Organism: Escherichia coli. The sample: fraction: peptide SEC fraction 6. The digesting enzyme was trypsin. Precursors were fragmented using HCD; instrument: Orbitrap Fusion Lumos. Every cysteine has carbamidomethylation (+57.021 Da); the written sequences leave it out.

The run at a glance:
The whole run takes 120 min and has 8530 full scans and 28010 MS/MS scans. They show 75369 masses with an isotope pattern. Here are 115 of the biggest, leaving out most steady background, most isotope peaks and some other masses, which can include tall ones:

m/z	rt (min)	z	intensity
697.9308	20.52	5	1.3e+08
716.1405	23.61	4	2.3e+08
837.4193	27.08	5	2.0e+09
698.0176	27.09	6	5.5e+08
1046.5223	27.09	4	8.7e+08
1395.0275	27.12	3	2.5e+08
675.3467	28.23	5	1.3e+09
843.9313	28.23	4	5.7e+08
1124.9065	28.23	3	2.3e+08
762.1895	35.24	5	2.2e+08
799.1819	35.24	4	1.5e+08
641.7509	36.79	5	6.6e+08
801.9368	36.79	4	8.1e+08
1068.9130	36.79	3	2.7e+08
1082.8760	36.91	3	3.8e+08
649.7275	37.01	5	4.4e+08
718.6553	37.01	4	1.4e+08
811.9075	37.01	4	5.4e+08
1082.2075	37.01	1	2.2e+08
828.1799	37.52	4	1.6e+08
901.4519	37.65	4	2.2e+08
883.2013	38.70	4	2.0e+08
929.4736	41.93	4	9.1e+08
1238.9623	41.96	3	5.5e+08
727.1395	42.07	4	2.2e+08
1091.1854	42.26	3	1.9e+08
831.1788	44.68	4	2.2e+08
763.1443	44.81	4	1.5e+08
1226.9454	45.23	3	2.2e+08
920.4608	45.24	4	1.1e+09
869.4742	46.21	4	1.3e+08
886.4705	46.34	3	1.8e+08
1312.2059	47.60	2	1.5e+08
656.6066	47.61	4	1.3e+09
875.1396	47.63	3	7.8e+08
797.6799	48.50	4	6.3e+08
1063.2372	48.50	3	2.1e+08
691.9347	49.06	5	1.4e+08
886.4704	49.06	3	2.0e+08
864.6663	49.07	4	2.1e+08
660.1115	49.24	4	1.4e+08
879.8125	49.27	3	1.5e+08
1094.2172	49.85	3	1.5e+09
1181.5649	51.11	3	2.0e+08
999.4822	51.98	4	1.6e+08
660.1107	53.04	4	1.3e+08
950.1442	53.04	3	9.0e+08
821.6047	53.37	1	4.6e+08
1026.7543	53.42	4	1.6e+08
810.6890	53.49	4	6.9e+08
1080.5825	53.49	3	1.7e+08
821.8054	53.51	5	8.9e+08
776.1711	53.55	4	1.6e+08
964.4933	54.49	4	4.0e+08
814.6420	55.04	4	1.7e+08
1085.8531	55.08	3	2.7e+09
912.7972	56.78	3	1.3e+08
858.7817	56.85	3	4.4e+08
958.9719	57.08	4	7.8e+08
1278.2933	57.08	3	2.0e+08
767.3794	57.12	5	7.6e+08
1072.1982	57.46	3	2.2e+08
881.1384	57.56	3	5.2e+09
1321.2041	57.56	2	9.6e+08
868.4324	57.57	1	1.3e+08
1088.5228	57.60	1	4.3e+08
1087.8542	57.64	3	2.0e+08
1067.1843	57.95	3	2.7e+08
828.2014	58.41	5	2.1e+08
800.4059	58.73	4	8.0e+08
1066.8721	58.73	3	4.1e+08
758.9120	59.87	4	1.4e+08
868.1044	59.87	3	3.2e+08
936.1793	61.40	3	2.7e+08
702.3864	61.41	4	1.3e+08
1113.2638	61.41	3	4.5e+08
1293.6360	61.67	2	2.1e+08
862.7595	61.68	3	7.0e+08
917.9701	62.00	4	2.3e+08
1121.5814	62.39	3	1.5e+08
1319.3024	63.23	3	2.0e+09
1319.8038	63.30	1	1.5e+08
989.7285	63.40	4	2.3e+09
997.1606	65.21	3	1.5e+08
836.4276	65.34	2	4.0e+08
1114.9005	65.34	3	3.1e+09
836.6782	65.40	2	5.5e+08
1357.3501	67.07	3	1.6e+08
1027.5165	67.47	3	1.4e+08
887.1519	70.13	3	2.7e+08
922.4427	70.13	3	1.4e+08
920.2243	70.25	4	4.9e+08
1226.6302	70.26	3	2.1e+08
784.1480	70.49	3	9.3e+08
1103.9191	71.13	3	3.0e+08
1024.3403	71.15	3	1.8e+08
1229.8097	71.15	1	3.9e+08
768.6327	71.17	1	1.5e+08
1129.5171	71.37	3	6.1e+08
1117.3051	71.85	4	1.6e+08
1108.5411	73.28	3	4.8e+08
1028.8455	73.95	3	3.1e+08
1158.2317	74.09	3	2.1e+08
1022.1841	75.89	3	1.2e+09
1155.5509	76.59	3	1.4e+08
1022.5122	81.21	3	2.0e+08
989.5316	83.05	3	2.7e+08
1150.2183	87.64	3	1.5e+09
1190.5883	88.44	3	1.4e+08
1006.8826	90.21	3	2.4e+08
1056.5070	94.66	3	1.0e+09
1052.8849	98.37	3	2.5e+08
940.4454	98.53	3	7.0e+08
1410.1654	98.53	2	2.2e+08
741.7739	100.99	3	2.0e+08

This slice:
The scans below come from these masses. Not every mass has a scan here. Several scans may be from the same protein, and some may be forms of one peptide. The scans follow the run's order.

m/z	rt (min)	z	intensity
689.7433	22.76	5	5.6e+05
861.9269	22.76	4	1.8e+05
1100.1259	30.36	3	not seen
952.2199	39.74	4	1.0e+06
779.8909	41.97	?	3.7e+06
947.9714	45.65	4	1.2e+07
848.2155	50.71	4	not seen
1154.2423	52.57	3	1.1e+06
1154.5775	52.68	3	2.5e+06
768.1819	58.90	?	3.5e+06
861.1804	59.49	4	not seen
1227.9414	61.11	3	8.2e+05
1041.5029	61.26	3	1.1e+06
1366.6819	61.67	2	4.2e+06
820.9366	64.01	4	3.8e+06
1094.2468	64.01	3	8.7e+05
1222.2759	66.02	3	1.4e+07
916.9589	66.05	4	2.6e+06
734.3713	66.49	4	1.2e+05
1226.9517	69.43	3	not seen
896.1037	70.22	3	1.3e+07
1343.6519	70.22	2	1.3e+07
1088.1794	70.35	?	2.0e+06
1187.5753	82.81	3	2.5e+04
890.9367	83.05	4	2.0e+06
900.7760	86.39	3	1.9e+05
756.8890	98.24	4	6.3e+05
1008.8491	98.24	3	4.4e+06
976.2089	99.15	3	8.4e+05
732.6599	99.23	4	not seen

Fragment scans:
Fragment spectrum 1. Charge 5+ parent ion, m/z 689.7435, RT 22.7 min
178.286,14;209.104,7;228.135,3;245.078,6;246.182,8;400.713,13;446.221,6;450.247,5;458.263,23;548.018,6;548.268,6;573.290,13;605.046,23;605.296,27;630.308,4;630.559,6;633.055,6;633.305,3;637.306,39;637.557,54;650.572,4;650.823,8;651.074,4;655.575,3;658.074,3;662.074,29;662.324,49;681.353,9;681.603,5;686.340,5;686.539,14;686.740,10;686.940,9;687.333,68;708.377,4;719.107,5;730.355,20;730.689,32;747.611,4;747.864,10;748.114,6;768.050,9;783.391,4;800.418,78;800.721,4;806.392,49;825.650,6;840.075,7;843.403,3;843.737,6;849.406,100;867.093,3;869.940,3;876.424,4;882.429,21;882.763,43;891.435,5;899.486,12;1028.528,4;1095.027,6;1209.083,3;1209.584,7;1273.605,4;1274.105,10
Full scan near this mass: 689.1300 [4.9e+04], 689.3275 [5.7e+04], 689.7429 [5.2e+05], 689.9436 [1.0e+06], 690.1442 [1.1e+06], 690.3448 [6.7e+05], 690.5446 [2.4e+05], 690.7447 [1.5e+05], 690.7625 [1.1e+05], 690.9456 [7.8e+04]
Assignment: HAKPEEQAPIYSHIHFTSDLDEVLNDPDVK
Match probability: 90%
Alternatives: none in contention
Source protein: Uncharacterized oxidoreductase YhhX (yhhX, P46853)
Fragment assignments:
ion	m/z
b2+	209.10
internal-LN	228.14
internal-DE	245.08
y2+	246.18
y7++	400.71
b8++	446.22
y8++	450.25
y4+	458.26
y5+	573.29
y12++	686.34
y6+	687.33
b19+++	730.36
b19+++ M+1	730.69
b20+++	768.05
y7-NH3+	783.39
y7+	800.42
b21+++	806.39
b22+++	849.41
b15++	869.94
b23+++	882.43
b23+++ M+1	882.76
b8+	891.44
y8+	899.49
y9+	1028.53
b19++	1095.03
b21++	1209.08
b21++ M+1	1209.58
b22++	1273.61
b22++ M+1	1274.11

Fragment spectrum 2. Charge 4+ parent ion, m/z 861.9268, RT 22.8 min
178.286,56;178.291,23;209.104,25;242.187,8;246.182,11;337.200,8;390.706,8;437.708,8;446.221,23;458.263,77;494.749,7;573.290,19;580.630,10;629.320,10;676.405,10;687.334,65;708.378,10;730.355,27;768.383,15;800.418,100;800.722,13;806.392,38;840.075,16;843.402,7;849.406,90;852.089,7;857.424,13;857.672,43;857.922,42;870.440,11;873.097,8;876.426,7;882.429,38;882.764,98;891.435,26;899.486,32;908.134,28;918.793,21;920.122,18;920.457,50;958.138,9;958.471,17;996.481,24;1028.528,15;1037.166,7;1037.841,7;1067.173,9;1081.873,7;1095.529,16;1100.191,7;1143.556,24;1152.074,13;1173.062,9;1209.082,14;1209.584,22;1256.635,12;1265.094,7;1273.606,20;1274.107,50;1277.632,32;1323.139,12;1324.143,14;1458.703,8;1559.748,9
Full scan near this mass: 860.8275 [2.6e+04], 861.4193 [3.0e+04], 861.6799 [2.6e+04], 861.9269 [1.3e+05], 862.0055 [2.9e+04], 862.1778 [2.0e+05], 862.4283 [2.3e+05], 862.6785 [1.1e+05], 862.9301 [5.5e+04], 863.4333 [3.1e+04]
The same neutral mass as scan 1, in a different charge state and at about the same time. The peaks in common include scan 1's b23+++, y2+, y4+, y5+, y6+, y7+, y8+ and y9+.
Assignment: HAKPEEQAPIYSHIHFTSDLDEVLNDPDVK
Match probability: 99%
Alternatives: none in contention
Source protein: Uncharacterized oxidoreductase YhhX (yhhX, P46853)
Fragment assignments:
ion	m/z
b2+	209.10
y2+	246.18
b3+	337.20
b8-NH3++	437.71
b8++	446.22
y4+	458.26
b9++	494.75
y5+	573.29
b16+++	629.32
y6+	687.33
b19+++	730.36
y7+	800.42
b21+++	806.39
b22+++	849.41
y22+++	852.09
precursor-H2O++++	857.42
precursor-NH3++++	857.67
precursor-NH3++++ M+1	857.92
b23+++	882.43
b23+++ M+1	882.76
b8+	891.44
y8+	899.49
b24+++	920.12
b24+++ M+1	920.46
b25+++	958.14
b25+++ M+1	958.47
b26+++	996.48
y9+	1028.53
b28+++	1067.17
b29+++	1100.19
y10+	1143.56
b21++	1209.08
b21++ M+1	1209.58
y11+	1256.64
b22-NH3++	1265.09
b22++	1273.61
b22++ M+1	1274.11
y22++	1277.63
b23++	1323.14
y13+	1458.70
y14+	1559.75

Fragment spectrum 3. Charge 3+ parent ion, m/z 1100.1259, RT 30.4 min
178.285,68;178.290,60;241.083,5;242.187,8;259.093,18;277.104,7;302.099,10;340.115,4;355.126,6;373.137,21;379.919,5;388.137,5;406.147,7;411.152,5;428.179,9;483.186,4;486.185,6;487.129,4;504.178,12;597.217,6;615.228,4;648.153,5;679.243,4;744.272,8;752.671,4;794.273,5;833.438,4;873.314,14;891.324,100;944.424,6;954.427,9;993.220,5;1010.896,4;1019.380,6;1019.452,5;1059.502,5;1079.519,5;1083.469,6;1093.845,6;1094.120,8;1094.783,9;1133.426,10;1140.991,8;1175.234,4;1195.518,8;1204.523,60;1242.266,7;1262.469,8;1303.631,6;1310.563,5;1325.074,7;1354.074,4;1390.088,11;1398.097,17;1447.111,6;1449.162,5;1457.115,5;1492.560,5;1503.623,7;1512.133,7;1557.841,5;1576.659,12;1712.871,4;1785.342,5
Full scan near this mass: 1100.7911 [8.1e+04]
Assignment: DGEAMPIENHLQLNDETEENQPDSWEEE
Match probability: 75%
Alternatives: none in contention
Fragment assignments:
ion	m/z
y2-H2O+	259.09
y2+	277.10
b3+	302.10
b4-H2O+	355.13
b4+	373.14
y3-H2O+	388.14
y3+	406.15
internal-QPDS	428.18
b5+	504.18
y6+	794.27
y7-H2O+	873.31
y7+	891.32
b17++	954.43
y8+	1019.38
b19++	1083.47
precursor-H2O+++	1094.12
y9+	1133.43
b21-H2O++	1195.52
b21++	1204.52
y10+	1262.47
b23++	1310.56
b24++	1354.07
y23++	1398.10
b25++	1447.11
y12+	1492.56

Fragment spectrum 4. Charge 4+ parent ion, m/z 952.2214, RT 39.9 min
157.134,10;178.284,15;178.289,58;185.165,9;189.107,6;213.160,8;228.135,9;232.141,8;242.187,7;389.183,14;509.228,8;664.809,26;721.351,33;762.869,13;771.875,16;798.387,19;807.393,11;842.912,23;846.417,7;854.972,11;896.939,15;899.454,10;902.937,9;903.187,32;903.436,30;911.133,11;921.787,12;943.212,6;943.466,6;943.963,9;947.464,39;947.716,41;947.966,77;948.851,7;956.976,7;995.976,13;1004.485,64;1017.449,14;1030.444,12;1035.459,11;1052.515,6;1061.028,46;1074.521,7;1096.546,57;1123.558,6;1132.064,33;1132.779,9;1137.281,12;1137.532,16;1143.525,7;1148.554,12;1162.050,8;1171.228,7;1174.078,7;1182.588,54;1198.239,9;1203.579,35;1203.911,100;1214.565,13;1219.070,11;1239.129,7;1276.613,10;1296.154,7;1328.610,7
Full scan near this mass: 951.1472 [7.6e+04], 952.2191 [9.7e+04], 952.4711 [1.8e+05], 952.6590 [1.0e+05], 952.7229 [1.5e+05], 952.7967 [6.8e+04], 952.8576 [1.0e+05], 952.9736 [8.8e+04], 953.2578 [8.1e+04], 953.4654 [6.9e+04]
Assignment: VEM[Oxidation]FNHQGALANLTAAINTTTSNIQSLNTEEKDGR via the M+1 peak
Match probability: 85%
Alternatives: none in contention
Source protein: Guanosine-3',5'-bis(diphosphate) 3'-pyrophosphohydrolase (spoT, P0AG25)
Fragment assignments:
ion	m/z
internal-NL	228.14
y2+	232.14
b12++	664.81
b13++	721.35
b14-H2O++	762.87
b14++	771.88
b15-H2O++	798.39
b15++	807.39
b16++	842.91
y15++	846.42
y16++	896.94
b17++	899.45
y17++	947.46
precursor-NH3++++	947.72
b18-NH3++	947.97
y18-NH3++	995.98
y18++	1004.49
b9+	1030.44
y19-NH3++	1052.52
y19++	1061.03
y20++	1096.55
y21-NH3++	1123.56
y21++	1132.06
b10+	1143.53
y10+	1148.55
y22-NH3++	1174.08
y22++	1182.59
b11+	1214.57
y23++	1239.13
y11+	1276.61
y24++	1296.15
b12+	1328.61

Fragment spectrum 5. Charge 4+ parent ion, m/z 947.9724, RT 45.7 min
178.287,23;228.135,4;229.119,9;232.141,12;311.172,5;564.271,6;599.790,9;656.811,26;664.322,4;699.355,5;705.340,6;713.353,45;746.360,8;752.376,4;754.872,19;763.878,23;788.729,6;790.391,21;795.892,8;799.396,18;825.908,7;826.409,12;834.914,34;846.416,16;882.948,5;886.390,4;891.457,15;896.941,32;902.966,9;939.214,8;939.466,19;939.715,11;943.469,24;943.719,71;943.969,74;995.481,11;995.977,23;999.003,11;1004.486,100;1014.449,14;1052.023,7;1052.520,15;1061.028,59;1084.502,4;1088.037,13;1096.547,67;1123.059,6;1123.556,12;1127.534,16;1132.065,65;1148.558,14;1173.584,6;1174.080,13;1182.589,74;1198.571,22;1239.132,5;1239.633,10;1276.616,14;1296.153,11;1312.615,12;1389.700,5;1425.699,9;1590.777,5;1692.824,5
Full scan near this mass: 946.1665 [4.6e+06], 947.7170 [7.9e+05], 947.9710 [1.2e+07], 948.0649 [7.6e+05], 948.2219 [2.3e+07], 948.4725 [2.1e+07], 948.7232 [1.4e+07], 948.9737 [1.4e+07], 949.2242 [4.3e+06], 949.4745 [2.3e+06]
Assignment: VEMFNHQGALANLTAAINTTTSNIQSLNTEEKDGR
Match probability: 99%
Alternatives: none in contention
Source protein: Guanosine-3',5'-bis(diphosphate) 3'-pyrophosphohydrolase (spoT, P0AG25)
Fragment assignments:
ion	m/z
internal-NL	228.14
b2+	229.12
y2+	232.14
b10++	564.27
b11++	599.79
b12++	656.81
b13++	713.35
y13++	752.38
b14-H2O++	754.87
b14++	763.88
y22+++	788.73
b15-H2O++	790.39
y14++	795.89
b15++	799.40
b16-H2O++	825.91
b16-H2O++ M+1	826.41
b16++	834.91
y15++	846.42
b17-NH3++	882.95
b7+	886.39
b17++	891.46
y16++	896.94
b18-H2O++	939.47
precursor-H2O++++	943.47
precursor-NH3++++	943.72
precursor-NH3++++ M+1	943.97
y18-H2O++	995.48
y18-NH3++	995.98
b19++	999.00
y18++	1004.49
b9+	1014.45
y19-H2O++	1052.02
y19-NH3++	1052.52
y19++	1061.03
y20-NH3++	1088.04
y20++	1096.55
y21-H2O++	1123.06
y21-NH3++	1123.56
b10+	1127.53
y21++	1132.07
y10+	1148.56
y22-H2O++	1173.58
y22-NH3++	1174.08
y22++	1182.59
b11+	1198.57
y23++	1239.13
y23++ M+1	1239.63
y11+	1276.62
y24++	1296.15
b12+	1312.62
y12+	1389.70
b13+	1425.70
y14+	1590.78

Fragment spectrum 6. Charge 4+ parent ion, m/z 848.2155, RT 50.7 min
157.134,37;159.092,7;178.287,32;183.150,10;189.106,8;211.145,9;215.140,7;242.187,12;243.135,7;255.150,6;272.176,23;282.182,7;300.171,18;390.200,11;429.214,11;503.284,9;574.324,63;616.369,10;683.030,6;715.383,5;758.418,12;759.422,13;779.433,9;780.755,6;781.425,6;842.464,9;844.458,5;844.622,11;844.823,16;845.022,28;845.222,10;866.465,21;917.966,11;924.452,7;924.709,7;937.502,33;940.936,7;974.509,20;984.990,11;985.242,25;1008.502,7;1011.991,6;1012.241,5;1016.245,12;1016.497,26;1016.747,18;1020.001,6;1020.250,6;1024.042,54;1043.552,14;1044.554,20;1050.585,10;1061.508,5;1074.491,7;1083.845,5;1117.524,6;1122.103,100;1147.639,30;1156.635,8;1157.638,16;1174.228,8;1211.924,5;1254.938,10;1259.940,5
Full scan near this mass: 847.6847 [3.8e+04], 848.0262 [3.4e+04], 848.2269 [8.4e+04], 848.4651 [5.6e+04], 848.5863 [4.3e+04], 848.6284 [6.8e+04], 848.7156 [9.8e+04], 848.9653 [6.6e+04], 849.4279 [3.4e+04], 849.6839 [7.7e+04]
Assignment: LIEEEALKENTQEVHAIVPVPIASYLLNEK
Match probability: 90%
Alternatives: none in contention
Source protein: Ribonuclease E (rne, P21513)
Fragment assignments:
ion	m/z
internal-PI-CO	183.15
internal-PI	211.15
internal-IE-CO	215.14
internal-LK	242.19
internal-IE	243.14
internal-PIA	282.18
y5-NH3++	300.17
y3+	390.20
y4+	503.28
y10++	574.32
y5+	616.37
b18+++	683.03
b19+++	715.38
y6+	779.43
b21+++	780.76
y7+	866.47
b16++	917.97
y8+	937.50
b17++	974.51
b18++	1024.04
y9+	1050.59
b20++	1122.10
y10+	1147.64

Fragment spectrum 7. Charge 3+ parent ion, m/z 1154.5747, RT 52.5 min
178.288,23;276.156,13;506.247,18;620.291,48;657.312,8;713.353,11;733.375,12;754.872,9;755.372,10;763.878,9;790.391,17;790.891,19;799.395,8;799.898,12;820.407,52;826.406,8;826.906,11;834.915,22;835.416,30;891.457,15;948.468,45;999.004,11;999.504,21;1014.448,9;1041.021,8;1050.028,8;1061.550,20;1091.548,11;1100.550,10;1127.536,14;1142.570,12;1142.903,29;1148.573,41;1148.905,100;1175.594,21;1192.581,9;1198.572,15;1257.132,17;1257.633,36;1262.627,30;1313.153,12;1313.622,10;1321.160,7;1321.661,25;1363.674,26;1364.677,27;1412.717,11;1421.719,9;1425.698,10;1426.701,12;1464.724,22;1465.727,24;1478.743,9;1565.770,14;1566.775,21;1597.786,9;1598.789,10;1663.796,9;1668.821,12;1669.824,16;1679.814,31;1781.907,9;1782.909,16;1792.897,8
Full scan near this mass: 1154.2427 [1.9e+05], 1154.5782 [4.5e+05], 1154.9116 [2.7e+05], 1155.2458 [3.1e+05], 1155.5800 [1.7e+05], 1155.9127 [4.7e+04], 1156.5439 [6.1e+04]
Assignment: VEMFNHQGALANLTAAINTTTSNIQSLNTEEK via the M+1 peak
Match probability: 90%
Alternatives: none in contention
Source protein: Guanosine-3',5'-bis(diphosphate) 3'-pyrophosphohydrolase (spoT, P0AG25)
Fragment assignments:
ion	m/z
y2+	276.16
y4+	506.25
y5+	620.29
b13++	713.35
y6+	733.38
b14-H2O++	754.87
b14-H2O++ M+1	755.37
b14++	763.88
b15-H2O++	790.39
b15-H2O++ M+1	790.89
b15++	799.40
b15++ M+1	799.90
y7+	820.41
b16-NH3++	826.41
b16-NH3++ M+1	826.91
b16++	834.92
b16++ M+1	835.42
b17++	891.46
y8+	948.47
b19++	999.00
b19++ M+1	999.50
b9+	1014.45
b20-NH3++	1041.02
y9+	1061.55
b10+	1127.54
precursor-NH3+++	1148.57
precursor-NH3+++ M+1	1148.91
y10+	1175.59
b11+	1198.57
b24++	1257.13
b24++ M+1	1257.63
y11+	1262.63
b25++	1321.16
b25++ M+1	1321.66
y12+	1363.67
b26++	1364.68
b27-NH3++	1412.72
b13+	1425.70
b13+ M+1	1426.70
y13+	1464.72
y13+ M+1	1465.73
y14+	1565.77
y14+ M+1	1566.78
b15+	1597.79
b15+ M+1	1598.79
b16+	1668.82
b16+ M+1	1669.82
y15+	1679.81
b17+	1781.91
b17+ M+1	1782.91
y16+	1792.90

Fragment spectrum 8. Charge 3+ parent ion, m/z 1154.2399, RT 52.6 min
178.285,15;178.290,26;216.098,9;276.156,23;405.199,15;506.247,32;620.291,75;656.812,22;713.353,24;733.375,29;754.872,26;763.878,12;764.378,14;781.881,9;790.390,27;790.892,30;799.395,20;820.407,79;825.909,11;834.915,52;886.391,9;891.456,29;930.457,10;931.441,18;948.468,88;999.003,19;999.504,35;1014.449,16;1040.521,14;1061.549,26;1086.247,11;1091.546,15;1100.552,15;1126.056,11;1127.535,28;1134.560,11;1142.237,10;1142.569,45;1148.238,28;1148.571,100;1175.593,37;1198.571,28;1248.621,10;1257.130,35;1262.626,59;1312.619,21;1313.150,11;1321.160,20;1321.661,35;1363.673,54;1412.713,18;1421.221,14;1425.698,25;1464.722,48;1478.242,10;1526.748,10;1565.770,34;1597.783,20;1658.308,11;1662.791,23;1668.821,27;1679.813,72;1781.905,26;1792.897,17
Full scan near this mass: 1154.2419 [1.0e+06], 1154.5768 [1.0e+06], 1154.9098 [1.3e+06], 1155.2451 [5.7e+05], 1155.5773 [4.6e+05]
Against scan 5, this peptide measures about 328.16 Da lighter. Shared peaks include that scan's b12++, b13+, b13++, b14++, b15++, b16++, b17++ and b19++. Moved by the same mass: scan 5's y10+ to 820.41 (y7+ here), y11+ to 948.47 (y8+ here), y12+ to 1061.55 (y9+ here), y14+ to 1262.63 (y11+ here).
Assignment: VEMFNHQGALANLTAAINTTTSNIQSLNTEEK
Match probability: 99%
Alternatives: none in contention
Source protein: Guanosine-3',5'-bis(diphosphate) 3'-pyrophosphohydrolase (spoT, P0AG25)
Fragment assignments:
ion	m/z
internal-NT	216.10
y2+	276.16
y3+	405.20
y4+	506.25
y5+	620.29
b12++	656.81
b13++	713.35
y6+	733.38
b14-H2O++	754.87
b14++	763.88
b14++ M+1	764.38
b15-H2O++	790.39
b15-H2O++ M+1	790.89
b15++	799.40
y7+	820.41
b16-H2O++	825.91
b16++	834.92
b7+	886.39
b17++	891.46
y8-H2O+	930.46
y8-NH3+	931.44
y8+	948.47
b19++	999.00
b19++ M+1	999.50
b9+	1014.45
b20-H2O++	1040.52
y9+	1061.55
b21-NH3++	1091.55
b10+	1127.54
b22-H2O++	1134.56
precursor-H2O+++	1148.24
precursor-NH3+++	1148.57
y10+	1175.59
b11+	1198.57
b24-NH3++	1248.62
b24++	1257.13
y11+	1262.63
b12+	1312.62
b25++	1321.16
b25++ M+1	1321.66
y12+	1363.67
b27-NH3++	1412.71
b27++	1421.22
b13+	1425.70
y13+	1464.72
b28++	1478.24
b14+	1526.75
y14+	1565.77
b15+	1597.78
y15-NH3+	1662.79
b16+	1668.82
y15+	1679.81
b17+	1781.91
y16+	1792.90

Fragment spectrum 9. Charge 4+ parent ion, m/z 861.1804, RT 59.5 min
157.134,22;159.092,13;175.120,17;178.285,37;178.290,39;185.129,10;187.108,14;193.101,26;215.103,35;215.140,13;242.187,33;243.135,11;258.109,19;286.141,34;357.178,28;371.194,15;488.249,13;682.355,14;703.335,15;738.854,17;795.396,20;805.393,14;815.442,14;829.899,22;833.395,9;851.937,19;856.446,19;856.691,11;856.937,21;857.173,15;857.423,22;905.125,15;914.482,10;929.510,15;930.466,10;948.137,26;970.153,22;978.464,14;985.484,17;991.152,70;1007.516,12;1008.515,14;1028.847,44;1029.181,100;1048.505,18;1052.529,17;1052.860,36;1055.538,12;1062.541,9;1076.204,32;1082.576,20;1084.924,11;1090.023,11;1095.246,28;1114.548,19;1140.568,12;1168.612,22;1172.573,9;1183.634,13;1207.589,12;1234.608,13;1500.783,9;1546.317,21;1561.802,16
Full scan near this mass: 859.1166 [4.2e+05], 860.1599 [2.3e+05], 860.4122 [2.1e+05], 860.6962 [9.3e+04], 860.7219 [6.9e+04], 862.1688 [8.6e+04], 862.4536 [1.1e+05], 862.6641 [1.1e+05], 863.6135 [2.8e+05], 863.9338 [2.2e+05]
Assignment: VDAAIEESVIAHM[Oxidation]NELLIALSDDAELSREDR via the M+1 peak
Match probability: 85%
Alternatives: none in contention
Source protein: Uncharacterized protein YdcY (ydcY, P64457)
Fragment assignments:
ion	m/z
y1+	175.12
a2+	187.11
b2+	215.10
internal-DAA	258.11
b3+	286.14
b4+	357.18
internal-DAAI	371.19
y8++	488.25
y12++	703.34
y13++	738.85
y14++	795.40
y21+++	805.39
y15++	851.94
y24+++	905.13
y25+++	948.14
y26+++	991.15
y27+++	1028.85
y27+++ M+1	1029.18
y28+++	1052.53
y28+++ M+1	1052.86
y29+++	1076.20
y30+++	1114.55
y21++	1207.59

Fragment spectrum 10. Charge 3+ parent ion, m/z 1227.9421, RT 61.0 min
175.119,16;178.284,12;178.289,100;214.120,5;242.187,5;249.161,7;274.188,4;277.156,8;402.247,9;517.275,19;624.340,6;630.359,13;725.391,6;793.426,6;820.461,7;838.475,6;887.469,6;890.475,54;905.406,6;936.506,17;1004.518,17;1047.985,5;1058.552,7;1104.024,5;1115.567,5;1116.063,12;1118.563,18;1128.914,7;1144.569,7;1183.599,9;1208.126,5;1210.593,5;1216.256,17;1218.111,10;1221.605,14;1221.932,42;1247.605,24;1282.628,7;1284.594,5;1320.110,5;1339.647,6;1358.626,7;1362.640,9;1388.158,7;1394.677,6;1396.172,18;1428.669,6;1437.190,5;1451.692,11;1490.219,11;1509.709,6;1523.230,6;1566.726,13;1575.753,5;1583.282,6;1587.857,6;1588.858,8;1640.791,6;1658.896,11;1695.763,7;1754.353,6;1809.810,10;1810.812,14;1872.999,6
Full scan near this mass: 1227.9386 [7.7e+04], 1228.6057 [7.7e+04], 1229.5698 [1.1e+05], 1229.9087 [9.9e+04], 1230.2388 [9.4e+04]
Assignment: YLSFLTLKPTM[Oxidation]YIANVNEDGFENNPYLDQVR via the M+1 peak
Match probability: 55%
Alternatives: YLSFLTLKPTM[Oxidation]YIAN[Deamidated]VNEDGFENNPYLDQVR (25%); YLSFLTLKPTM[Oxidation]YIANVN[Deamidated]EDGFENNPYLDQVR (10%)
Source protein: Ribosome-binding ATPase YchF (ychF, P0ABU3)
Fragment assignments, assuming the first:
ion	m/z
y1+	175.12
internal-NV	214.12
internal-LK	242.19
a2+	249.16
y2+	274.19
b2+	277.16
y3+	402.25
y4+	517.28
b5+	624.34
y5+	630.36
b6+	725.39
y6+	793.43
b7-H2O+	820.46
b7+	838.48
y7+	890.48
y15++	905.41
b16++	936.51
y8+	1004.52
y19++	1104.02
b19++	1115.57
b19++ M+1	1116.06
y9+	1118.56
precursor-H2O+++	1221.61
precursor-NH3+++	1221.93
y10+	1247.61
y11+	1394.68
b24++	1396.17
y12+	1451.69
y13+	1566.73
b13+	1587.86
b13+ M+1	1588.86
b14+	1658.90
y14+	1695.76
y15+	1809.81
y15+ M+1	1810.81

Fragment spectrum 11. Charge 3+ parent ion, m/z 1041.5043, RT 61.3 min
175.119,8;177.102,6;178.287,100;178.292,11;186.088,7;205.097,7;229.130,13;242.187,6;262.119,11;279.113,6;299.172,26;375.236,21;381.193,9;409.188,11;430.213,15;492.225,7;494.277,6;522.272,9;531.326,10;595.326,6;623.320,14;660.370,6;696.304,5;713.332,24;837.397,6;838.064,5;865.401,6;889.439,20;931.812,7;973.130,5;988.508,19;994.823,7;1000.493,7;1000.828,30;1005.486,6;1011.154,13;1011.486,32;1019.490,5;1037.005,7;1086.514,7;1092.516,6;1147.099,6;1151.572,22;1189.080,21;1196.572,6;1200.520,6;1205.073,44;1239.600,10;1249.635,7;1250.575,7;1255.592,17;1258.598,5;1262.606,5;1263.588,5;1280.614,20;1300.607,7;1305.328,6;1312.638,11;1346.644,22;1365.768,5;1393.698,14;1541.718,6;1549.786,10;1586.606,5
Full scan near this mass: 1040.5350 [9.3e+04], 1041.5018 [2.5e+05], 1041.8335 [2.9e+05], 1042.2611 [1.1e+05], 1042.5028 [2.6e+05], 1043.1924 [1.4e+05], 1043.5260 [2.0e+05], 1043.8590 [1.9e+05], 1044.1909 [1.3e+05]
Assignment: ANIMPGEPGFAADDSVGVLEYVNDEGVTVR via the M+1 peak
Match probability: 90%
Alternatives: none in contention
Source protein: Uncharacterized oxidoreductase YhhX (yhhX, P46853)
Fragment assignments:
ion	m/z
y1+	175.12
b2+	186.09
b3+	299.17
y3+	375.24
b4+	430.21
y5+	531.33
y6+	660.37
b7-NH3+	696.30
b7+	713.33
y8+	889.44
y9+	988.51
y10+	1151.57
y23-NH3++	1196.57
y11-H2O+	1262.61
y11-NH3+	1263.59
y11+	1280.61
y26++	1346.64
y12+	1393.70
y14+	1549.79

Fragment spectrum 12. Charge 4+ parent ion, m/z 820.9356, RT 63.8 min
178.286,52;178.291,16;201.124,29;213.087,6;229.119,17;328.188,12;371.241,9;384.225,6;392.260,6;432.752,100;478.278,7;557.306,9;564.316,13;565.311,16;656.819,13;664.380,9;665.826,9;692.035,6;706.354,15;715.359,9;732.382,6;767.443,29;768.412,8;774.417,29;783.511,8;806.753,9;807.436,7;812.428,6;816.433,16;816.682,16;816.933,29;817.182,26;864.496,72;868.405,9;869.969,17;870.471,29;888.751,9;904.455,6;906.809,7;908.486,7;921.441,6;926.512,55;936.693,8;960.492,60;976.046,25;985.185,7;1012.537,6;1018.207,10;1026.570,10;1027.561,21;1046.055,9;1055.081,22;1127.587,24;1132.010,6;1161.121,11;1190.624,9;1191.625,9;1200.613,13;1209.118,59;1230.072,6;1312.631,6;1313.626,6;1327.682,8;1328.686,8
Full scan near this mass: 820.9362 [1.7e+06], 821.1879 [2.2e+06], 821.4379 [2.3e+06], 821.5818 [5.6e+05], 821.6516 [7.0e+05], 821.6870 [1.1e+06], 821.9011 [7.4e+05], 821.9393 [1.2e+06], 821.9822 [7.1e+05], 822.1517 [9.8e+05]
Assignment: DLVVHPGAGNPDGTVLNALLHYYPPIADVPR
Match probability: 99%
Alternatives: none in contention
Source protein: Ribosomal large subunit pseudouridine synthase D (rluD, Q8X9F0)
Fragment assignments:
ion	m/z
a2+	201.12
internal-PD	213.09
b2+	229.12
b3+	328.19
y3+	371.24
y7++	384.23
y8++	432.75
y5+	557.31
b5+	564.32
b14-H2O++	656.82
b14++	665.83
b15-H2O++	706.35
b15++	715.36
y7+	767.44
y21+++	774.42
y22+++	812.43
precursor-H2O++++	816.43
precursor-NH3++++	816.68
precursor-NH3++++ M+1	816.93
precursor-NH3++++ M+2	817.18
y8+	864.50
y15++	869.97
y15++ M+1	870.47
y16++	926.51
b10+	960.49
y17++	976.05
y28+++	985.19
y29+++	1018.21
y18++	1026.57
y9+	1027.56
b21++	1046.06
y19++	1055.08
b22++	1127.59
y21++	1161.12
y10+	1190.62
y10+ M+1	1191.63
b23-NH3++	1200.61
b23++	1209.12
b14-H2O+	1312.63
b14-NH3+	1313.63
y11+	1327.68
y11+ M+1	1328.69

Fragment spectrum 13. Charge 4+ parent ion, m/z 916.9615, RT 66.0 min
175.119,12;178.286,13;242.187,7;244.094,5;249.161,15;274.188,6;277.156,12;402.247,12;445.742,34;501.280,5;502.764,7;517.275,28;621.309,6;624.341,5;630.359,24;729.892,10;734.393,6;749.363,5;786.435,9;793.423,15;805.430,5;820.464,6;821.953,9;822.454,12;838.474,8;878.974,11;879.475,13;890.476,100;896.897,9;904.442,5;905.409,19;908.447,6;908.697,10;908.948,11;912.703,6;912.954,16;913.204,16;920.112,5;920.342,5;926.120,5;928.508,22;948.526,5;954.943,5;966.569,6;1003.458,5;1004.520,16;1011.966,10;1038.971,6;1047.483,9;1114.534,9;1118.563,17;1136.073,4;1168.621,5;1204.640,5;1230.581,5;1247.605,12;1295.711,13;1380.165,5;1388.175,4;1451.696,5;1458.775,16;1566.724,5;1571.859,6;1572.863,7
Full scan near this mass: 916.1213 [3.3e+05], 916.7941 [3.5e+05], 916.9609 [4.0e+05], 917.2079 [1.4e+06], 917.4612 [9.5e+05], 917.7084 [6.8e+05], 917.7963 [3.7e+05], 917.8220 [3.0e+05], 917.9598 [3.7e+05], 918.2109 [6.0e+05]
Assignment: YLSFLTLKPTMYIANVNEDGFENNPYLDQVR
Match probability: 99%
Alternatives: none in contention
Source protein: Ribosome-binding ATPase YchF (ychF, P0ABU3)
Fragment assignments:
ion	m/z
y1+	175.12
internal-LK	242.19
internal-NE	244.09
a2+	249.16
y2+	274.19
b2+	277.16
y3+	402.25
y7++	445.74
y8++	502.76
y4+	517.28
b5+	624.34
y5+	630.36
b12++	729.89
b13++	786.44
y6+	793.42
b7-H2O+	820.46
b14++	821.95
b14++ M+1	822.45
b7+	838.47
b15++	878.97
b15++ M+1	879.48
y7+	890.48
y15-NH3++	896.90
y15++	905.41
precursor-NH3++++	912.70
precursor-NH3++++ M+1	912.95
precursor-NH3++++ M+2	913.20
b16++	928.51
y16++	954.94
b8+	966.57
y17-NH3++	1003.46
y8+	1004.52
y17++	1011.97
y18-NH3++	1038.97
y18++	1047.48
y9+	1118.56
b20++	1136.07
y10-NH3+	1230.58
y10+	1247.61
b11+	1295.71
b24++	1388.18
y12+	1451.70
b12+	1458.78
y13+	1566.72
b13+	1571.86
b13+ M+1	1572.86

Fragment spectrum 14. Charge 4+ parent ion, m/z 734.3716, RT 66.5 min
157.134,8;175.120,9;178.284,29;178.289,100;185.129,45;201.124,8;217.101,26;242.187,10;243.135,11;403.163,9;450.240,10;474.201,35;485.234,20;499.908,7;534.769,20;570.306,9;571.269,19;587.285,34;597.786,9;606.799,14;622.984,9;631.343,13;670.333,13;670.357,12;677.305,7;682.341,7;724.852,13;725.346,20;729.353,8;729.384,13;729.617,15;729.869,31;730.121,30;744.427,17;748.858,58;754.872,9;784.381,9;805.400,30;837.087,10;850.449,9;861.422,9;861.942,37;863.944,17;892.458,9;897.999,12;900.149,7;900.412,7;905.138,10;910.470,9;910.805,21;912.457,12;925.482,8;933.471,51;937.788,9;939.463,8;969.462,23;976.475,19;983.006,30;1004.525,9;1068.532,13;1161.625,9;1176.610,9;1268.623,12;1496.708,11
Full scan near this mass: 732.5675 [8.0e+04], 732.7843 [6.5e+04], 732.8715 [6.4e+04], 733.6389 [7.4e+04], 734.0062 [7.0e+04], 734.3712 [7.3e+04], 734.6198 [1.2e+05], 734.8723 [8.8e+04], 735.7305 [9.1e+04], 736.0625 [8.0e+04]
Assignment: no confident match

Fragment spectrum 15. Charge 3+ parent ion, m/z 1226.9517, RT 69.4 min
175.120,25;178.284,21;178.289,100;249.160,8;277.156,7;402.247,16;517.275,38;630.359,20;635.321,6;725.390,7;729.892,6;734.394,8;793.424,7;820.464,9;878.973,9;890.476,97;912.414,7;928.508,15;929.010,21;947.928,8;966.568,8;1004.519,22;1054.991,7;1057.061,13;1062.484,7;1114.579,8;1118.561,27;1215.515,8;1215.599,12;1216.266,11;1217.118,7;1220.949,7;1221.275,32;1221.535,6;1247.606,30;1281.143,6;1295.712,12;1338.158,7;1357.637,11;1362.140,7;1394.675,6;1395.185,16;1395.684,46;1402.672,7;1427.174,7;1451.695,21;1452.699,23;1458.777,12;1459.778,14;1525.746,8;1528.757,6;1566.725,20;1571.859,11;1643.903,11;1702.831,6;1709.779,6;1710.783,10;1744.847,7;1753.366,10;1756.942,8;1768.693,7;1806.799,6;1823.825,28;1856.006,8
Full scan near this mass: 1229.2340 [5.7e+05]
Relative to scan 13, the neutral mass is about 14.02 Da heavier. The peaks in common include that scan's y5+, y6+, y7+, y8+, y9+, y10+, y12+ and y13+. Shifted by that mass, divided by the ion's charge: scan 13's b24++ to 1395.19, y15++ to 912.41.
Assignment: YLSFLTLKPTMYIANVNE[Methyl]DGFENNPYLDQVR
Match probability: 90%
Alternatives: none in contention
Source protein: Ribosome-binding ATPase YchF (ychF, P0ABU3)
Fragment assignments:
ion	m/z
y1+	175.12
a2+	249.16
b2+	277.16
y3+	402.25
y4+	517.28
y5+	630.36
b6+	725.39
b12++	729.89
y6+	793.42
b7-H2O+	820.46
b15++	878.97
y7+	890.48
y15++	912.41
b16++	928.51
b16++ M+1	929.01
b8+	966.57
y8+	1004.52
b18++	1057.06
b19++	1114.58
y9+	1118.56
precursor-H2O+++	1220.95
precursor-NH3+++	1221.28
y10+	1247.61
b22++	1281.14
b11+	1295.71
b23++	1338.16
y11+	1394.68
b24++	1395.19
b24++ M+1	1395.68
y12+	1451.70
y12+ M+1	1452.70
b12+	1458.78
b12+ M+1	1459.78
y13+	1566.73
b13+	1571.86
y14+	1709.78
y14+ M+1	1710.78
b15+	1756.94
y15-NH3+	1806.80
y15+	1823.83
b16+	1856.01

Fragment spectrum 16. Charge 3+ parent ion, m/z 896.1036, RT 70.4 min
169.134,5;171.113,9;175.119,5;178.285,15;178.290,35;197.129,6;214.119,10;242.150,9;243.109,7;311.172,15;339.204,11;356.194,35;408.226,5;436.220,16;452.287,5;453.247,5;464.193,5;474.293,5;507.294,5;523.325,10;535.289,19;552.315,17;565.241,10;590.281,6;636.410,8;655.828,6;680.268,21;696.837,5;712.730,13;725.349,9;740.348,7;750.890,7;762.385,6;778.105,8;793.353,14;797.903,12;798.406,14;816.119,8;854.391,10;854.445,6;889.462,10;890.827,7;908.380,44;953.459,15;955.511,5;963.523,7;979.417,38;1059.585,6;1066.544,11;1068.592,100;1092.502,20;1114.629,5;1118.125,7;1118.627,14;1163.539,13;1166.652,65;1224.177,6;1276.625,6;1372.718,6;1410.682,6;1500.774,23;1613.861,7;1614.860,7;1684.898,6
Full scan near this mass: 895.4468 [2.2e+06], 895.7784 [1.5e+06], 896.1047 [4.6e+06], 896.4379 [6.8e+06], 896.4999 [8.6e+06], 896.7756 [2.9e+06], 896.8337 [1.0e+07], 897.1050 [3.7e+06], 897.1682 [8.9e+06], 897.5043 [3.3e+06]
Assignment: VNPADDIEVINTELALADLDTCER
Match probability: 99%
Alternatives: none in contention
Source protein: Ribosome-binding ATPase YchF (ychF, P0ABU3)
Fragment assignments:
ion	m/z
y1+	175.12
b2+	214.12
b3+	311.17
y3+	464.19
y4+	565.24
y5+	680.27
b7+	725.35
y6+	793.35
b8+	854.39
y7+	908.38
b9+	953.46
y8+	979.42
b10+	1066.54
y9+	1092.50
y10+	1163.54
y11+	1276.63
b13+	1410.68
Likely also present: LGANPVPLQLAIGAEEHFTGVVDLVK (3+), giving b2+ 171.11, b3+ 242.15, b4+ 356.19, b5+ 453.25, y4+ 474.29, b6+ 552.32, y10+ 1114.63, y12+ 1372.72, y14+ 1500.77, y15+ 1613.86, y16+ 1684.90

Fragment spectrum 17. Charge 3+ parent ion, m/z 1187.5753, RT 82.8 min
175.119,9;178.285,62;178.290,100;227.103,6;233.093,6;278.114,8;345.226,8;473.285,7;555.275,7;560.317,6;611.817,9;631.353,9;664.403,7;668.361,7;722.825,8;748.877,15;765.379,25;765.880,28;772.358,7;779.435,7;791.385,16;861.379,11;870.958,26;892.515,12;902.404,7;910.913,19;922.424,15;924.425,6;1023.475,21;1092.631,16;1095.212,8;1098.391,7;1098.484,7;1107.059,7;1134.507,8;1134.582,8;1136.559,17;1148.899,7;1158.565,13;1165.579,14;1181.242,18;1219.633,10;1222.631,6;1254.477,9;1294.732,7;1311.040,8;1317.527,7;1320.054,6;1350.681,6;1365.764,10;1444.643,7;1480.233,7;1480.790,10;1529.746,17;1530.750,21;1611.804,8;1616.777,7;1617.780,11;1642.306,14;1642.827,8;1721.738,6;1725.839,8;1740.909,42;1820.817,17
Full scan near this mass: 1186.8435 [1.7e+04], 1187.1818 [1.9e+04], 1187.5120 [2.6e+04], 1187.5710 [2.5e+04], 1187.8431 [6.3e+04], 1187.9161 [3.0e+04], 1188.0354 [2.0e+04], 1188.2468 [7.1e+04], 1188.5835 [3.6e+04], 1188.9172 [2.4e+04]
Assignment: YNPEVDTAPHSAFYEVPYDATTSLLDALGYIK
Match probability: 90%
Alternatives: none in contention
Source protein: Fumarate reductase iron-sulfur subunit (frdB, P0AC49)
Fragment assignments:
ion	m/z
b2+	278.11
y6+	664.40
y7+	779.44
b15++	861.38
y16++	870.96
y8+	892.52
b16-NH3++	902.40
b16++	910.91
y10+	1092.63
y30+++	1095.21
b19++	1098.48
y12+	1294.73
y13+	1365.76
y14+	1480.79
y30++	1642.31
b15+	1721.74
y16+	1740.91
b16+	1820.82

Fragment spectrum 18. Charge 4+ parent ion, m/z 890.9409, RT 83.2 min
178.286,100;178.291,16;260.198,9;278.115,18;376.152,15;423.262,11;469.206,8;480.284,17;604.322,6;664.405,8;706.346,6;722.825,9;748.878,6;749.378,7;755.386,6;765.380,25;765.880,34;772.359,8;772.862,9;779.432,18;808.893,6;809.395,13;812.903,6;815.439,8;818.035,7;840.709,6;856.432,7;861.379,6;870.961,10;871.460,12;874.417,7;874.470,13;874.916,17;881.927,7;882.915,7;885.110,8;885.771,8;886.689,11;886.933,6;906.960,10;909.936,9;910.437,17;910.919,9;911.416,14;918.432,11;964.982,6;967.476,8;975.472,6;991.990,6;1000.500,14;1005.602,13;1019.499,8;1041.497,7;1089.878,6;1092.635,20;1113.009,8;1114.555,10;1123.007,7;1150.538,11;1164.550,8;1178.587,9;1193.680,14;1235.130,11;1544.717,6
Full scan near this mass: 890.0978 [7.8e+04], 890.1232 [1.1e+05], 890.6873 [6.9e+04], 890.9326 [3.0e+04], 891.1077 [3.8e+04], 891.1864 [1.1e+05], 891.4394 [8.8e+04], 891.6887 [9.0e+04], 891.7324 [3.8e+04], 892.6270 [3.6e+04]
The same neutral mass as scan 17, in a different charge state and at about the same time. Recurring here: that scan's b2+, b15++, b16++, y6+, y7+, y10+ and y16++.
Assignment: YNPEVDTAPHSAFYEVPYDATTSLLDALGYIK
Match probability: 90%
Alternatives: none in contention
Source protein: Fumarate reductase iron-sulfur subunit (frdB, P0AC49)
Fragment assignments:
ion	m/z
y2+	260.20
b2+	278.12
internal-PYD	376.15
y3+	423.26
internal-SAFY	469.21
y4+	480.28
y6+	664.41
y7+	779.43
b15++	861.38
y16++	870.96
y16++ M+1	871.46
b16++	910.92
b16++ M+1	911.42
y9+	1005.60
y10+	1092.64
y11+	1193.68

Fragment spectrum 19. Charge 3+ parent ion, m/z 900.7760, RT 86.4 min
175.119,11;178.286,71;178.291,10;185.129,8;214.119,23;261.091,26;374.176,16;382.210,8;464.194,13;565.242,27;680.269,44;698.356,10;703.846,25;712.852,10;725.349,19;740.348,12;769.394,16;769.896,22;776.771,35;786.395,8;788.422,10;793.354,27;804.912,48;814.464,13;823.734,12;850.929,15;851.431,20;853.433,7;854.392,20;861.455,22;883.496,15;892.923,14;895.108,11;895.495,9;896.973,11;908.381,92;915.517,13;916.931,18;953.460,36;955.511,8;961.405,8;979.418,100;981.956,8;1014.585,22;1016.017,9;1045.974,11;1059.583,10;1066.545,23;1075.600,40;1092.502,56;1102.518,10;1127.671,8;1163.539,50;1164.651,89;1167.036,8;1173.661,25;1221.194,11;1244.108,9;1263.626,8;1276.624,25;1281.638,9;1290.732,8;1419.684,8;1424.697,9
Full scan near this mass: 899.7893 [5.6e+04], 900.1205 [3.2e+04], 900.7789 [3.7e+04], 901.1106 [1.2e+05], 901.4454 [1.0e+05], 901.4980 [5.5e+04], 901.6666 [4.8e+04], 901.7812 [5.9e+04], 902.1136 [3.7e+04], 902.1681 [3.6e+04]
Relative to scan 16, the neutral mass is about 14.02 Da heavier. Shared peaks include that scan's y4+, y5+, y6+, y7+, y8+, y9+, y10+ and y11+. Shifted by that mass: scan 16's b13+ to 1424.70.
Assignment: VNPADDIEVINTE[Methyl]LALADLDTCER
Match probability: 90%
Alternatives: none in contention
Source protein: Ribosome-binding ATPase YchF (ychF, P0ABU3)
Fragment assignments:
ion	m/z
y1+	175.12
internal-LA	185.13
b2+	214.12
b4+	382.21
y3+	464.19
y4+	565.24
y5+	680.27
b7+	725.35
y6+	793.35
b8+	854.39
precursor-NH3+++	895.11
y7+	908.38
b9+	953.46
y8-H2O+	961.41
y8+	979.42
b10+	1066.55
y9+	1092.50
y10+	1163.54
y22++	1244.11
b12-H2O+	1263.63
y11+	1276.62
b12+	1281.64
y12+	1419.68
b13+	1424.70

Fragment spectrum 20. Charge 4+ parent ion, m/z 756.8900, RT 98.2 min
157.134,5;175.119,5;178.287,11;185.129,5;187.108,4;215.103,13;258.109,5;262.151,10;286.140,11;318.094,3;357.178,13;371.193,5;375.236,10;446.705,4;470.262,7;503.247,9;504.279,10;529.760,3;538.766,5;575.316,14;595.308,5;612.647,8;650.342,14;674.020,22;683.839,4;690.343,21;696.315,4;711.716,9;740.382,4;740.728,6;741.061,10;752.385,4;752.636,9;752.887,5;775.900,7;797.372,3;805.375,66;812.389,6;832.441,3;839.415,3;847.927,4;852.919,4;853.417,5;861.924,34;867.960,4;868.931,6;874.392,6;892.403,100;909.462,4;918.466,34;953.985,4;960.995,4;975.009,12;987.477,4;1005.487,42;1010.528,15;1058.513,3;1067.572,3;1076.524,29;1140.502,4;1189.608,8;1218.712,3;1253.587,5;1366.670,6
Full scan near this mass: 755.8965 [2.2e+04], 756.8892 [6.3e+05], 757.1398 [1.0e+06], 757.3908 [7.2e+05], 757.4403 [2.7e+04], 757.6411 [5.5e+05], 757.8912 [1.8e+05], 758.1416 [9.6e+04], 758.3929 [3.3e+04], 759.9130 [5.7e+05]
Assignment: VDAAIEESVIAHMNELLIALSDDAELSR
Match probability: 99%
Alternatives: none in contention
Source protein: Uncharacterized protein YdcY (ydcY, P64457)
Fragment assignments:
ion	m/z
internal-AI-CO	157.13
y1+	175.12
internal-AI	185.13
a2+	187.11
b2+	215.10
internal-DAA	258.11
y2+	262.15
b3+	286.14
internal-SDD	318.09
b4+	357.18
internal-DAAI	371.19
y3+	375.24
y8++	446.71
b5+	470.26
y9++	503.25
y4+	504.28
y10-H2O++	529.76
y10++	538.77
y5+	575.32
y11++	595.31
b13++	683.84
y6+	690.34
precursor-H2O++++	752.39
precursor-NH3++++	752.64
precursor-NH3++++ M+1	752.89
b8-H2O+	797.37
y7+	805.38
b16-H2O++	852.92
b16-NH3++	853.42
b16++	861.92
y8-H2O+	874.39
y8+	892.40
b17-H2O++	909.46
b17++	918.47
b18++	975.01
y9-H2O+	987.48
y9+	1005.49
b19++	1010.53
y10-H2O+	1058.51
y10+	1076.52
y11+	1189.61
b13+	1366.67

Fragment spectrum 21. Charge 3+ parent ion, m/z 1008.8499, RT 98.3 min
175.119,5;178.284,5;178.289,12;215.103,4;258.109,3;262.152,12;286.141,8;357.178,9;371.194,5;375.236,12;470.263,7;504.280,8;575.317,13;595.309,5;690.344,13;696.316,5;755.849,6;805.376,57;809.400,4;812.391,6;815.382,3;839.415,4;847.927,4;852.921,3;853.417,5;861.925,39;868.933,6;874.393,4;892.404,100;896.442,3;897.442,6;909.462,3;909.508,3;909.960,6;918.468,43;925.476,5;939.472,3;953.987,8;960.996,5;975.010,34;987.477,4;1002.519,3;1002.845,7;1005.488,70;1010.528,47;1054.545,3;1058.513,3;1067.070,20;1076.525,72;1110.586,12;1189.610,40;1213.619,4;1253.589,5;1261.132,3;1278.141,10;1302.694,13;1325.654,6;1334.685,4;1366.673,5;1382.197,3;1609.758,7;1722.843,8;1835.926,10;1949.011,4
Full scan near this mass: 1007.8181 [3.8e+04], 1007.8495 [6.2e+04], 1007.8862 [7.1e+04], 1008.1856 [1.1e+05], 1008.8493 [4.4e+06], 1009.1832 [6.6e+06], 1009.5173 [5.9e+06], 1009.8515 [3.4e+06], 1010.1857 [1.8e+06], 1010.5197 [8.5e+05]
Same neutral mass as scan 20, in a different charge state and at about the same time. Recurring here: that scan's y5+, y6+, y7+, y8+, y9+, y10+, y11+ and y11++.
Assignment: VDAAIEESVIAHMNELLIALSDDAELSR
Match probability: 99%
Alternatives: none in contention
Source protein: Uncharacterized protein YdcY (ydcY, P64457)
Fragment assignments:
ion	m/z
y1+	175.12
b2+	215.10
internal-DAA	258.11
y2+	262.15
b3+	286.14
b4+	357.18
internal-DAAI	371.19
y3+	375.24
b5+	470.26
y4+	504.28
y5+	575.32
y11++	595.31
y6+	690.34
y7+	805.38
b8+	815.38
b16-H2O++	852.92
b16-NH3++	853.42
b16++	861.93
y8-H2O+	874.39
y8+	892.40
b9-H2O+	896.44
b17-H2O++	909.46
b17-NH3++	909.96
b17++	918.47
b18++	975.01
y9-H2O+	987.48
precursor-H2O+++	1002.85
y9+	1005.49
b19++	1010.53
y10-H2O+	1058.51
b20++	1067.07
y10+	1076.53
b21++	1110.59
y11+	1189.61
y22++	1213.62
b24++	1261.13
y23++	1278.14
y12+	1302.69
b25++	1325.65
y24++	1334.69
b13+	1366.67
b26++	1382.20
b15+	1609.76
b16+	1722.84
b17+	1835.93
b18+	1949.01

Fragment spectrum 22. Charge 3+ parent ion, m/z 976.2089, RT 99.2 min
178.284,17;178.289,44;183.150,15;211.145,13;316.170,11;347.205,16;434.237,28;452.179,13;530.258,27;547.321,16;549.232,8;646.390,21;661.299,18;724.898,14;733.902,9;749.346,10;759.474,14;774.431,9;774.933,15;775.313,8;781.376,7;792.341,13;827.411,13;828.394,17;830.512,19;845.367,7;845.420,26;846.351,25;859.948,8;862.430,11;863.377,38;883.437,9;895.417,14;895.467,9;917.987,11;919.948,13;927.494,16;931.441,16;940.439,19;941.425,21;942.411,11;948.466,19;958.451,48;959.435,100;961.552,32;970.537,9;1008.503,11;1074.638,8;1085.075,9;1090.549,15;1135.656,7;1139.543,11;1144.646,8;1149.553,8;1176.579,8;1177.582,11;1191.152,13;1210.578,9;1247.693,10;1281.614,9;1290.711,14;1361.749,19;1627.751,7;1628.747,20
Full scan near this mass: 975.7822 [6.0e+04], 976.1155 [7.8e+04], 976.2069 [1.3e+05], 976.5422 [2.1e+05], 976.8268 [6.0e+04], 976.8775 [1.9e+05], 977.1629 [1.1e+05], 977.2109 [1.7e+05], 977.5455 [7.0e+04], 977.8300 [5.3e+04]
Assignment: ILLM[Oxidation]HTPTVLTETVADTLMALVLSTAR
Match probability: 90%
Alternatives: none in contention
Source protein: Glyoxylate/hydroxypyruvate reductase B (tkrA, P58220) (or a close relative)
Fragment assignments:
ion	m/z
internal-LMA	316.17
y3+	347.21
y4+	434.24
y5+	547.32
y6+	646.39
b13-H2O++	724.90
b13++	733.90
y7+	759.47
b14-H2O++	774.43
b14-H2O++ M+1	774.93
y8+	830.51
b17-H2O++	917.99
y9+	961.55
precursor-NH3+++	970.54
y10+	1074.64
b10+	1135.66
y12+	1290.71
y13+	1361.75

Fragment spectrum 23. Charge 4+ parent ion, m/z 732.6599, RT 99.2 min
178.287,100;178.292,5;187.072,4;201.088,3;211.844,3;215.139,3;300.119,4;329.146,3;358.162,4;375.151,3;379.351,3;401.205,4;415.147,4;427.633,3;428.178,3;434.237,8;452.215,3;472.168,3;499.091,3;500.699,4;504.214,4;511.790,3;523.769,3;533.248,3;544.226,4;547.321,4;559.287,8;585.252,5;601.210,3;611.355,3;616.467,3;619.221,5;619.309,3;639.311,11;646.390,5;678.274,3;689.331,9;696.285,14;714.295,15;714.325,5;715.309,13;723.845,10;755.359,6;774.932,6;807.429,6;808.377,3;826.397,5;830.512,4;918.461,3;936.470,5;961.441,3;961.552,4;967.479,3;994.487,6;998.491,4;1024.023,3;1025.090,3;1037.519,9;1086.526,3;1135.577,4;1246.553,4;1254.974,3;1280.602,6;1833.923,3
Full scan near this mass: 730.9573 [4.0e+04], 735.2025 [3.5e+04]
Assignment: ILLM[Oxidation]HTPTVLTETVADTLMALVLSTAR via the M+1 peak
Match probability: 55%
Alternatives: none in contention
Source protein: Glyoxylate/hydroxypyruvate reductase B (tkrA, P58220) (or a close relative), if the peptide is right
Fragment assignments:
ion	m/z
y4+	434.24
b9++	511.79
y5+	547.32
y6+	646.39
y8+	830.51
y9+	961.55

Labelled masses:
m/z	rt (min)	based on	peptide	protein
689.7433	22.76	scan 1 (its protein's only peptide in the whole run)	HAKPEEQAPIYSHIHFTSDLDEVLNDPDVK	yhhX (rests on one peptide)
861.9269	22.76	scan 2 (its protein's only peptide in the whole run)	HAKPEEQAPIYSHIHFTSDLDEVLNDPDVK	yhhX (rests on one peptide)
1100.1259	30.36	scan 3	DGEAMPIENHLQLNDETEENQPDSWEEE (uncertain)	-
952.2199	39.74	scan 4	VEM[Oxidation]FNHQGALANLTAAINTTTSNIQSLNTEEKDGR via the M+1 peak	spoT
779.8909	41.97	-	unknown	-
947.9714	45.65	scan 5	VEMFNHQGALANLTAAINTTTSNIQSLNTEEKDGR	spoT
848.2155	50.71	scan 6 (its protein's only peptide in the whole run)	LIEEEALKENTQEVHAIVPVPIASYLLNEK	rne (rests on one peptide)
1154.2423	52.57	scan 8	VEMFNHQGALANLTAAINTTTSNIQSLNTEEK	spoT
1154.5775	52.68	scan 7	VEMFNHQGALANLTAAINTTTSNIQSLNTEEK via the M+1 peak	spoT
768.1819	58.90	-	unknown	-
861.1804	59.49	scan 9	VDAAIEESVIAHM[Oxidation]NELLIALSDDAELSREDR via the M+1 peak	ydcY
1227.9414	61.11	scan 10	YLSFLTLKPTM[Oxidation]YIANVNEDGFENNPYLDQVR via the M+1 peak (modification uncertain)	ychF
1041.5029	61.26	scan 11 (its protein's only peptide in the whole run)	ANIMPGEPGFAADDSVGVLEYVNDEGVTVR via the M+1 peak	yhhX (rests on one peptide)
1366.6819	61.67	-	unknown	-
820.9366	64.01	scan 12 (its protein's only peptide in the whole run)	DLVVHPGAGNPDGTVLNALLHYYPPIADVPR	rluD (rests on one peptide)
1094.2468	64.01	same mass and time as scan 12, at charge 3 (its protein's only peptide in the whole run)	DLVVHPGAGNPDGTVLNALLHYYPPIADVPR	rluD (rests on one peptide)
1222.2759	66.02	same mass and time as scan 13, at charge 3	YLSFLTLKPTMYIANVNEDGFENNPYLDQVR	ychF
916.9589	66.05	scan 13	YLSFLTLKPTMYIANVNEDGFENNPYLDQVR	ychF
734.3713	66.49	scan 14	unknown	-
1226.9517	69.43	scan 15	YLSFLTLKPTMYIANVNE[Methyl]DGFENNPYLDQVR	ychF
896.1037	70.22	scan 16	VNPADDIEVINTELALADLDTCER	ychF
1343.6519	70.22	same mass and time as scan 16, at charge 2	VNPADDIEVINTELALADLDTCER	ychF
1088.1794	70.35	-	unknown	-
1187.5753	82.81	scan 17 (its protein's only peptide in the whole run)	YNPEVDTAPHSAFYEVPYDATTSLLDALGYIK	frdB (rests on one peptide)
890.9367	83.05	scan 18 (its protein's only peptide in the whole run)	YNPEVDTAPHSAFYEVPYDATTSLLDALGYIK	frdB (rests on one peptide)
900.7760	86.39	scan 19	VNPADDIEVINTE[Methyl]LALADLDTCER	ychF
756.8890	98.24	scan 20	VDAAIEESVIAHMNELLIALSDDAELSR	ydcY
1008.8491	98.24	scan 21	VDAAIEESVIAHMNELLIALSDDAELSR	ydcY
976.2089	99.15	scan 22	ILLM[Oxidation]HTPTVLTETVADTLMALVLSTAR	tkrA (or a close relative)
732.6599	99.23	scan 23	ILLM[Oxidation]HTPTVLTETVADTLMALVLSTAR via the M+1 peak (uncertain)	tkrA (or a close relative), if the peptide is right

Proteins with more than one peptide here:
- Scans 1, 2 and 11: 2 peptides of Uncharacterized oxidoreductase YhhX (yhhX, P46853). These scans cover residues 38-67 and 259-288 of its 345 residues.
- Scans 4, 5, 7 and 8: 2 peptides of Guanosine-3',5'-bis(diphosphate) 3'-pyrophosphohydrolase (spoT, P0AG25). These scans cover residues 631-665 of its 702 residues.
- Scans 9, 20 and 21: 2 peptides of Uncharacterized protein YdcY (ydcY, P64457). These scans cover residues 11-41 of its 77 residues.
- Scans 10, 13, 15, 16 and 19: 2 peptides of Ribosome-binding ATPase YchF (ychF, P0ABU3). These scans cover residues 119-142 and 193-223 of its 363 residues.